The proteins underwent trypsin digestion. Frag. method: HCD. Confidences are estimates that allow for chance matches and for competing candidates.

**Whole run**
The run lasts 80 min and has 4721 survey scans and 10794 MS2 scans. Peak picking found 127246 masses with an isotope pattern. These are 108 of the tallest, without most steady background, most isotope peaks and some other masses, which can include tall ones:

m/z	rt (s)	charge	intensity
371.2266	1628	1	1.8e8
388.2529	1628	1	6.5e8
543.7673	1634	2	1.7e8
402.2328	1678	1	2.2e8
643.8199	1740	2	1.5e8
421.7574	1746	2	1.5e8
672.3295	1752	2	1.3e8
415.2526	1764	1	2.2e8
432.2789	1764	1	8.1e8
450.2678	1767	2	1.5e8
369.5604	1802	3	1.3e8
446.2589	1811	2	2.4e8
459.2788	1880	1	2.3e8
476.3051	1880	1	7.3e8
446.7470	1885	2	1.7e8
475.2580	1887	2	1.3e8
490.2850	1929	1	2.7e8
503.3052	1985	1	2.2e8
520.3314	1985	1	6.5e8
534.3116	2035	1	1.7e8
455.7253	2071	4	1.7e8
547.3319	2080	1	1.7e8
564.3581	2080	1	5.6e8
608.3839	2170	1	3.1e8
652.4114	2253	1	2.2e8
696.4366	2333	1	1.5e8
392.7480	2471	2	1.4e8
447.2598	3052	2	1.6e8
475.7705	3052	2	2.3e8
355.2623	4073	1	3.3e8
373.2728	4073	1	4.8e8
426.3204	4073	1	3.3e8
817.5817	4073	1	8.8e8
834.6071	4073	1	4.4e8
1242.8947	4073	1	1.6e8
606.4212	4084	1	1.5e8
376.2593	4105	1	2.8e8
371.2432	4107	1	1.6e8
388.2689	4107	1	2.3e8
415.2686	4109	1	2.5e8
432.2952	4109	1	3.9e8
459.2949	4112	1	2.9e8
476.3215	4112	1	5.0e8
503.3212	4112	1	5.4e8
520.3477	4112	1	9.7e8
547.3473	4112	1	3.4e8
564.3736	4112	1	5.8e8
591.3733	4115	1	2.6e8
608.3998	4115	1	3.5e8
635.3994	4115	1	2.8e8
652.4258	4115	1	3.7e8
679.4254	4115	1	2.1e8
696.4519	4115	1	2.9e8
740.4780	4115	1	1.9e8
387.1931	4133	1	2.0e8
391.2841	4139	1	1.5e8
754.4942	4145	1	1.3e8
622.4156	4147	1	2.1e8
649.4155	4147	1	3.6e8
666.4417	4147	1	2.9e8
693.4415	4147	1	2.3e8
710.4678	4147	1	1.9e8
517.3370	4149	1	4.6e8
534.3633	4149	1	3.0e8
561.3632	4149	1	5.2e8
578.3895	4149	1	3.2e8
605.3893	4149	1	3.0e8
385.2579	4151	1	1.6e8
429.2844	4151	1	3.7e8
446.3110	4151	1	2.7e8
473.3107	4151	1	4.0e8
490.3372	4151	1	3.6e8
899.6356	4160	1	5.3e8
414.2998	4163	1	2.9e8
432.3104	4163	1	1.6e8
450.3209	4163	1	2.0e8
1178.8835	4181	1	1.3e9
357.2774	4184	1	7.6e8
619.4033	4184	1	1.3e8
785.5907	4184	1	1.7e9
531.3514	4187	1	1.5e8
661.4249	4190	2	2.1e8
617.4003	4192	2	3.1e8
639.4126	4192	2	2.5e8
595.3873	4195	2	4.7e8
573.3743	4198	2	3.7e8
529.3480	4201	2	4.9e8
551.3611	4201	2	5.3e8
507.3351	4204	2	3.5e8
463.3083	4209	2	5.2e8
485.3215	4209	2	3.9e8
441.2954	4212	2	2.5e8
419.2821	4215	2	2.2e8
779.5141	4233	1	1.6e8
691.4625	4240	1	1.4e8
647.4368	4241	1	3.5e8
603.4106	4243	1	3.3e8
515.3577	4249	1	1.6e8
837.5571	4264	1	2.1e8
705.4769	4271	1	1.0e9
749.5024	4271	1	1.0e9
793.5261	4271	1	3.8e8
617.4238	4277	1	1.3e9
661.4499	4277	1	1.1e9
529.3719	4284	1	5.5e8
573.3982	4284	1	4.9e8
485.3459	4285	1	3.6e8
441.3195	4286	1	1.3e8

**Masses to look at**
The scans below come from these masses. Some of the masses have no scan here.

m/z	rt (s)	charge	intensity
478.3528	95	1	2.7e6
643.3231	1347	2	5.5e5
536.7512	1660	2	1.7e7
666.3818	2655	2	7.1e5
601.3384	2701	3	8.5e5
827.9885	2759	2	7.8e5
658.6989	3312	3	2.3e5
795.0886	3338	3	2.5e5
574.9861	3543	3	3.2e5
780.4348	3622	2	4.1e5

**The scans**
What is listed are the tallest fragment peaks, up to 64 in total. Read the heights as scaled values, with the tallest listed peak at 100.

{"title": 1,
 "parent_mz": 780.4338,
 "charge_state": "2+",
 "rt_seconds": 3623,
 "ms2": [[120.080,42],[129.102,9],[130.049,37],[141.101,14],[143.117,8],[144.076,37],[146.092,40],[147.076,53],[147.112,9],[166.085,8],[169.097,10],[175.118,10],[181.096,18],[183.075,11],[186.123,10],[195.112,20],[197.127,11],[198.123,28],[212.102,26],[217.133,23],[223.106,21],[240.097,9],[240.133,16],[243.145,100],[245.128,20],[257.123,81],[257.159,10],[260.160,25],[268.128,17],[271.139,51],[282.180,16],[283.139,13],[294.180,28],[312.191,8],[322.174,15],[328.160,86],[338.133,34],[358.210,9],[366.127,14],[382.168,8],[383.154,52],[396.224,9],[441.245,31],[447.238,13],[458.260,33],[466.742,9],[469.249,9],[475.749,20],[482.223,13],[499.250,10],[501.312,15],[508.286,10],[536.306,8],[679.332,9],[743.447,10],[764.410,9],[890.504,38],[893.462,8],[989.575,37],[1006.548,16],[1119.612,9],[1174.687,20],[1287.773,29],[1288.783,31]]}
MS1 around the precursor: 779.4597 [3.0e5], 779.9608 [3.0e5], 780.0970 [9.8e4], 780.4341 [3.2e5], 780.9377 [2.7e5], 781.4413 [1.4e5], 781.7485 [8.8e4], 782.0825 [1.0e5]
Ranked matches:
#1 (cam)-AQALLLEVEEIFK - 0.70
#2 anything else - 0.30
Peak assignments: 120.080 -> imm. F, 129.102 -> y1-H2O, 147.112 -> y1, 240.097 -> b2-NH3, 257.123 -> b2, 294.180 -> y2, 328.160 -> b3, 441.245 -> b4, 447.238 -> y7++, 536.306 -> y4, 764.410 -> y6, 893.462 -> y7, 1006.548 -> y8, 1119.612 -> y9

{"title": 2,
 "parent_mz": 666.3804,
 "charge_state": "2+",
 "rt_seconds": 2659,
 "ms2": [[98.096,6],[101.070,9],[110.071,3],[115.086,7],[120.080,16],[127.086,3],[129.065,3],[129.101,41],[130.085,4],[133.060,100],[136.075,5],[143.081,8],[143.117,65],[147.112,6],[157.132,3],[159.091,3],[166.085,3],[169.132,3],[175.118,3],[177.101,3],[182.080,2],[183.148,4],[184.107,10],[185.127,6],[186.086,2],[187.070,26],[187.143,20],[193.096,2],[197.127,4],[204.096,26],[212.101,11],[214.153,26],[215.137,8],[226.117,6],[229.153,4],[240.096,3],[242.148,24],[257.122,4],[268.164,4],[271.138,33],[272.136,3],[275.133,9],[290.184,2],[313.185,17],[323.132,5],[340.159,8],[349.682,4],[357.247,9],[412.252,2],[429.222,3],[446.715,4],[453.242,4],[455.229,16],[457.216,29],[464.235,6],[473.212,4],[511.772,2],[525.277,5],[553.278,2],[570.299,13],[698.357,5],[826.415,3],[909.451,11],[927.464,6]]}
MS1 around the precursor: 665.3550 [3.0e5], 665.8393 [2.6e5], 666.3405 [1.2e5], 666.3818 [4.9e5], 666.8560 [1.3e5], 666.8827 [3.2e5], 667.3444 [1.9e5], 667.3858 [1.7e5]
Ranked matches:
#1 (cam)-IAAVLTDSFPLK - 0.35
#2 anything else - 0.65
Peak assignments: 120.080 -> imm. F, 129.101 -> y1-H2O, 130.085 -> y1-NH3, 143.117 -> a1, 147.112 -> y1, 214.153 -> a2, 242.148 -> b2, 313.185 -> b3, 357.247 -> y3, 412.252 -> b4

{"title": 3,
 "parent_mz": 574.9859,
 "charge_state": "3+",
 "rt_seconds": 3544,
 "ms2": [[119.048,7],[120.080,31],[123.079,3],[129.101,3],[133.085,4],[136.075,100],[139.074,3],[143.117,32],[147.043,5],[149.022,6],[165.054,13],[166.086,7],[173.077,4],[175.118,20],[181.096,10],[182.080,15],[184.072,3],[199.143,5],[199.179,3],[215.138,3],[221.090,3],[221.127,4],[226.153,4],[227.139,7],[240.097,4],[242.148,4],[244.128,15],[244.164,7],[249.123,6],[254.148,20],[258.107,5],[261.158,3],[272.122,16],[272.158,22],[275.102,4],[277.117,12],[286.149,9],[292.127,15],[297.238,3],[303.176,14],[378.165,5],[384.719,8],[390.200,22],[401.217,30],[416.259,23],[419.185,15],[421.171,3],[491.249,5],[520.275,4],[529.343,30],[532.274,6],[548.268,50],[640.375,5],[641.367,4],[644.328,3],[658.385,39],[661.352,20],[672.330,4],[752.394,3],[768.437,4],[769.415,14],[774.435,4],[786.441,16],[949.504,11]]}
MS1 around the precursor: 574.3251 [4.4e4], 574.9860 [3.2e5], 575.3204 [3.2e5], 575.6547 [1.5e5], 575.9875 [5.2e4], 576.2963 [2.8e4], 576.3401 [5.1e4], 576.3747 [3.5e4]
Ranked matches:
#1 (cam)-ITFELIYQELLQR - 0.75
#2 anything else - 0.25
Peak assignments: 120.080 -> imm. F, 136.075 -> imm. Y, 143.117 -> a1, 175.118 -> y1, 221.127 -> internal TF-CO, 240.097 -> internal QE-H2O, 242.148 -> internal LQ, 244.164 -> a2, 249.123 -> internal TF, 254.148 -> b2-H2O, 258.107 -> internal QE, 272.158 -> b2, 277.117 -> internal FE, 286.149 -> y2-NH3, 292.127 -> internal YQ, 303.176 -> y2, 378.165 -> internal TFE, 384.719 -> y6-H2O++, 390.200 -> internal FEL, 401.217 -> b3-H2O, 416.259 -> y3, 421.171 -> internal YQE, 491.249 -> internal TFEL, 520.275 -> a4, 529.343 -> y4, 548.268 -> b4, 640.375 -> y5-H2O, 658.385 -> y5, 661.352 -> b5, 768.437 -> y6-H2O, 769.415 -> y6-NH3, 774.435 -> b6, 786.441 -> y6, 949.504 -> y7

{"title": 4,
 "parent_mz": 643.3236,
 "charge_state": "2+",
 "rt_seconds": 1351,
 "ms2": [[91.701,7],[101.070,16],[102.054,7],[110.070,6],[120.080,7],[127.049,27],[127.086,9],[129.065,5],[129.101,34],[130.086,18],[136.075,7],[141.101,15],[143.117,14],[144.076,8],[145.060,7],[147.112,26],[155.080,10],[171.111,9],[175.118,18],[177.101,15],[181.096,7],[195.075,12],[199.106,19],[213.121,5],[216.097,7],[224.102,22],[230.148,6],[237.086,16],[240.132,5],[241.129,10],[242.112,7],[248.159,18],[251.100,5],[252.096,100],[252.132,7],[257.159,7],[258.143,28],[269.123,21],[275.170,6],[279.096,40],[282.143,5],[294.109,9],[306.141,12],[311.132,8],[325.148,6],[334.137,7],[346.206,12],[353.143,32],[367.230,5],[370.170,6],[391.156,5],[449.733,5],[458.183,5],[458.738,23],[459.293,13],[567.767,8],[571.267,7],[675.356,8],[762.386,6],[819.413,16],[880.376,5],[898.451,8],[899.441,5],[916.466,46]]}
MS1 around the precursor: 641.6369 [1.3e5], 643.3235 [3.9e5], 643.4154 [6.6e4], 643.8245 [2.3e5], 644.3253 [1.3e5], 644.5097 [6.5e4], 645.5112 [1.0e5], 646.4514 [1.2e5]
Ranked matches:
#1 (cam)-NPTPGSSELAQK - 0.65
#2 anything else - 0.35
Peak assignments: 101.070 -> imm. Q, 102.054 -> imm. E, 127.049 -> internal GS-H2O, 127.086 -> internal PG-CO, 129.101 -> y1-H2O, 130.086 -> y1-NH3, 144.076 -> a1, 145.060 -> internal GS, 147.112 -> y1, 155.080 -> internal PG, 171.111 -> internal PT-CO, 181.096 -> internal PT-H2O, 199.106 -> internal PT, 224.102 -> internal PGS-H2O, 241.129 -> a2, 242.112 -> internal PGS, 252.096 -> b2-NH3, 257.159 -> y2-H2O, 258.143 -> y2-NH3, 269.123 -> b2, 275.170 -> y2, 346.206 -> y3, 353.143 -> b3-NH3, 370.170 -> b3, 449.733 -> y9-H2O++, 458.183 -> internal PGSSE, 458.738 -> y9++, 459.293 -> y4, 571.267 -> internal PGSSEL, 819.413 -> y8, 898.451 -> y9-H2O, 899.441 -> y9-NH3, 916.466 -> y9

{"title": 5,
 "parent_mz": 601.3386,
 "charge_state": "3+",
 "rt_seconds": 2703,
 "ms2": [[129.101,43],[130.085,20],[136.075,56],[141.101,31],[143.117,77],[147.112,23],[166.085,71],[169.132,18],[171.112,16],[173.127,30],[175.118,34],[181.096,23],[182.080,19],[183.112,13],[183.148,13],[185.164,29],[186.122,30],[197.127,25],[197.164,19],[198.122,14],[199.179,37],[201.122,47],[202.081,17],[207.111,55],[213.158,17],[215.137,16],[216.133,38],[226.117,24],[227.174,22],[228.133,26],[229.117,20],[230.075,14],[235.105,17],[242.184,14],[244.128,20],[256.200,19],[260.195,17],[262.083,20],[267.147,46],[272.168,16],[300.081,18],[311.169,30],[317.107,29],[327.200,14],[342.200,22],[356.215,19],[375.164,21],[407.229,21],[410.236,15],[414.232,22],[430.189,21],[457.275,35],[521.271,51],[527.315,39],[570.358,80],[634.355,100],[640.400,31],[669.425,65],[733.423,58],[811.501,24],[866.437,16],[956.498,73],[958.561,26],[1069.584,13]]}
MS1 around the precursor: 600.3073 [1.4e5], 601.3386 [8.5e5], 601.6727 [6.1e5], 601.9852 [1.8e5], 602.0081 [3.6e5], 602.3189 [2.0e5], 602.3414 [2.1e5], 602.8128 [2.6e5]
Ranked matches:
#1 (cam)-KLDILSNDLVINM(ox)LK - 0.65
#2 anything else - 0.35
Peak assignments: 129.101 -> y1-H2O, 130.085 -> y1-NH3, 141.101 -> b2-H2O++, 147.112 -> y1, 186.122 -> b1, 242.184 -> y2-H2O, 260.195 -> y2, 317.107 -> internal SND, 327.200 -> internal VIN, 342.200 -> internal LDI, 375.164 -> internal INM(ox), 407.229 -> y3, 414.232 -> b3, 430.189 -> internal LSND, 457.275 -> y4-CH4SO, 521.271 -> y4, 527.315 -> b4, 570.358 -> y5-CH4SO, 634.355 -> y5, 640.400 -> b5, 669.425 -> y6-CH4SO, 733.423 -> y6, 956.498 -> b8, 1069.584 -> b9

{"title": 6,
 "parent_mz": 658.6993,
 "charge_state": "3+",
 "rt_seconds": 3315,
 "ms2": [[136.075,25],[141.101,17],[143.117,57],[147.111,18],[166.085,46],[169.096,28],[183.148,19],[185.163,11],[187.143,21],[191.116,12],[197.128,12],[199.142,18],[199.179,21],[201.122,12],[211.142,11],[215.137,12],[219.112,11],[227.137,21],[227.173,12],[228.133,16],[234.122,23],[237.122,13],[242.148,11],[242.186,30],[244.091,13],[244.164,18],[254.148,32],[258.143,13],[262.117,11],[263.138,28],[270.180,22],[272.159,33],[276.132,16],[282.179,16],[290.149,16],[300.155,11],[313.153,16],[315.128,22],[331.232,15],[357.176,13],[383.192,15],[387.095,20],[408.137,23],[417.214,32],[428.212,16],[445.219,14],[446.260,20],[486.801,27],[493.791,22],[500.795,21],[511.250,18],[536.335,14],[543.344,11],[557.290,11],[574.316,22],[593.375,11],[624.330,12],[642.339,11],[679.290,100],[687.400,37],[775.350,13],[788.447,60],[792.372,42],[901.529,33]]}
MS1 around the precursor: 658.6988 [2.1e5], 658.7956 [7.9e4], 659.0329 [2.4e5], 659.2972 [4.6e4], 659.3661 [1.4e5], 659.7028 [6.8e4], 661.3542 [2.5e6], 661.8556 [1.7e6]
Ranked matches:
#1 (cam)-ITYEDLPAIITIQDAIK - 0.75
#2 anything else - 0.25
Peak assignments: 136.075 -> imm. Y, 141.101 -> internal PA-CO, 143.117 -> a1, 147.111 -> y1, 169.096 -> internal PA, 183.148 -> internal LP-CO, 187.143 -> internal IT-CO, 197.128 -> internal IT-H2O, 199.179 -> internal II-CO, 211.142 -> internal LP, 215.137 -> internal IT, 227.173 -> internal II, 242.148 -> internal IQ, 242.186 -> y2-H2O, 244.091 -> internal QD, 244.164 -> a2, 254.148 -> b2-H2O, 272.159 -> b2, 282.179 -> internal LPA, 300.155 -> internal DAI, 315.128 -> internal QDA, 331.232 -> y3, 357.176 -> internal IQD, 408.137 -> internal YED, 417.214 -> b3-H2O, 428.212 -> internal IQDA, 446.260 -> y4, 557.290 -> y5-NH3, 574.316 -> y5, 679.290 -> b5, 687.400 -> y6, 788.447 -> y7, 792.372 -> b6, 901.529 -> y8

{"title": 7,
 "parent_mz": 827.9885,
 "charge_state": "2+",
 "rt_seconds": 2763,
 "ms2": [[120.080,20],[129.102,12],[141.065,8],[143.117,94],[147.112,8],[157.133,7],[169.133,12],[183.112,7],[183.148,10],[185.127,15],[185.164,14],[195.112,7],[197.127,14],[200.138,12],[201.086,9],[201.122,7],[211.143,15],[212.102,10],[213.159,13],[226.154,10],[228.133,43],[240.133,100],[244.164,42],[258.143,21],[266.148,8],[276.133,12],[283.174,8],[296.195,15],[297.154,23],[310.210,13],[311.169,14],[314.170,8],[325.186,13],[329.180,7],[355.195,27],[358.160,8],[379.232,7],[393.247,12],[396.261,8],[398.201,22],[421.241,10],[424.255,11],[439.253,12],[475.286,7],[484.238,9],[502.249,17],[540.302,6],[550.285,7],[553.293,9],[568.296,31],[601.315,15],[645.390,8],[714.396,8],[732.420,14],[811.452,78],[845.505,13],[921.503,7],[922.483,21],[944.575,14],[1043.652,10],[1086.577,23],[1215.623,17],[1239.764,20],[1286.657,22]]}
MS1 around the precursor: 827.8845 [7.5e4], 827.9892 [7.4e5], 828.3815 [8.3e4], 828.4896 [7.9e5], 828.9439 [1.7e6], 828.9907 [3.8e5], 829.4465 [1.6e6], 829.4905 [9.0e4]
Ranked matches:
#1 (cam)-IGSTPVVVLSGLNTIK - 0.70
#2 anything else - 0.30
Peak assignments: 129.102 -> y1-H2O, 143.117 -> a1, 147.112 -> y1, 200.138 -> a2, 228.133 -> b2, 240.133 -> internal LSG-H2O, 258.143 -> internal LSG, 296.195 -> internal PVV, 297.154 -> b3-H2O, 311.169 -> internal LNT-H2O, 329.180 -> internal LNT, 398.201 -> b4-H2O, 475.286 -> y4, 645.390 -> y6, 732.420 -> y7, 845.505 -> y8, 944.575 -> y9, 1239.764 -> y12

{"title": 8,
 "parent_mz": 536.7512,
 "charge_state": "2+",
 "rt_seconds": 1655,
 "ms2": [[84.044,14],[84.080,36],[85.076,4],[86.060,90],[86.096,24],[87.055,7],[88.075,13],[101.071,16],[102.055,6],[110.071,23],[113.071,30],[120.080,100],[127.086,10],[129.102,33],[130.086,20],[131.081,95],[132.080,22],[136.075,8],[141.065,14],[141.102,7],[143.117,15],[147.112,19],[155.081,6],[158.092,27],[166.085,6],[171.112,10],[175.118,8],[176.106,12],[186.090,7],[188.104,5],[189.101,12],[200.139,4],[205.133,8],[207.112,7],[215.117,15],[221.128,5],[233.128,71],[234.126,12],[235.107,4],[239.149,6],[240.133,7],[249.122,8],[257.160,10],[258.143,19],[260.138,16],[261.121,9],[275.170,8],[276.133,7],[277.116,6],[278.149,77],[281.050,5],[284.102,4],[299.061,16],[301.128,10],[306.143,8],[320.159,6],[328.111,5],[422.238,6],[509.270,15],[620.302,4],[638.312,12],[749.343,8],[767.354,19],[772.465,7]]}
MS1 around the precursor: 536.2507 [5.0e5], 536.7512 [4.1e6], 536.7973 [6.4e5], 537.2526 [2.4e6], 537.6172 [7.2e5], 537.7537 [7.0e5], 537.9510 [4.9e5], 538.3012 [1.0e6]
Ranked matches:
#1 (cam)-TFEESFQK - 0.65
#2 anything else - 0.35
Peak assignments: 84.044 -> imm. E-H2O, 84.080 -> imm. K-NH3, 101.071 -> imm. Q, 102.055 -> imm. E, 120.080 -> imm. F, 129.102 -> y1-H2O, 130.086 -> y1-NH3, 131.081 -> a1, 147.112 -> y1, 257.160 -> y2-H2O, 258.143 -> y2-NH3, 275.170 -> y2, 278.149 -> a2, 306.143 -> b2, 422.238 -> y3, 509.270 -> y4, 620.302 -> y5-H2O, 638.312 -> y5, 749.343 -> y6-H2O, 767.354 -> y6

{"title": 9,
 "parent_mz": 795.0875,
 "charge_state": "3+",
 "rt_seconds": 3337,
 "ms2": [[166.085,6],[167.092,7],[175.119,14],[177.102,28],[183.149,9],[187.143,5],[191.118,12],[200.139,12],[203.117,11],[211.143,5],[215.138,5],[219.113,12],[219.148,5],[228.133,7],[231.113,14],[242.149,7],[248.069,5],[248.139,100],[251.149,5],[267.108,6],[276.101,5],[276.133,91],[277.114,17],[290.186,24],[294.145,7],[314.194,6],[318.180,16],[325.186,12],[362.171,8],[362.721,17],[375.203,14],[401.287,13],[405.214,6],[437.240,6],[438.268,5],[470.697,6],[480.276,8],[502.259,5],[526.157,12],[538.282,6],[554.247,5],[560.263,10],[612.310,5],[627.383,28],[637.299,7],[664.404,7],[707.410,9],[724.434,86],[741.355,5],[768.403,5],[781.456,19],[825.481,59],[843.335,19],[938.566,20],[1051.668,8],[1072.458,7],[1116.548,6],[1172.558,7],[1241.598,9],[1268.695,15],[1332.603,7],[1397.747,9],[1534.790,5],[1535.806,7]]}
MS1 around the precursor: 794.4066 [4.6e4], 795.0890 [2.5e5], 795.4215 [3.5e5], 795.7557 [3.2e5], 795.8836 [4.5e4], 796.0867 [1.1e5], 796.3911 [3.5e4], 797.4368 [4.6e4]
Ranked matches:
#1 (cam)-AFVFDVLHEGC(cam)LITPPELLR - 0.70
#2 anything else - 0.30
Peak assignments: 175.119 -> y1, 187.143 -> internal IT-CO, 215.138 -> internal IT, 248.139 -> a2, 251.149 -> internal LH, 267.108 -> internal HE, 276.133 -> b2, 314.194 -> y5++, 362.171 -> internal VFD, 362.721 -> y6++, 375.203 -> b3, 401.287 -> y3, 437.240 -> internal PPEL, 627.383 -> y5, 637.299 -> b5, 707.410 -> y6-NH3, 724.434 -> y6, 825.481 -> y7, 938.566 -> y8, 1268.695 -> y11, 1332.603 -> b11, 1397.747 -> y12, 1534.790 -> y13, 1535.806 -> y13 iso1

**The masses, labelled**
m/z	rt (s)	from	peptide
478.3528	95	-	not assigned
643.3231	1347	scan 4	(cam)-NPTPGSSELAQK (uncertain)
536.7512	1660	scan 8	(cam)-TFEESFQK (uncertain)
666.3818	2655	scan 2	(cam)-IAAVLTDSFPLK (only a guess)
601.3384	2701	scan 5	(cam)-KLDILSNDLVINM(ox)LK (uncertain)
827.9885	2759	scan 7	(cam)-IGSTPVVVLSGLNTIK (uncertain)
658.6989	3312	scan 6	(cam)-ITYEDLPAIITIQDAIK (uncertain)
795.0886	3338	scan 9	(cam)-AFVFDVLHEGC(cam)LITPPELLR (uncertain)
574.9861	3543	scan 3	(cam)-ITFELIYQELLQR (uncertain)
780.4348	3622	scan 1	(cam)-AQALLLEVEEIFK (uncertain)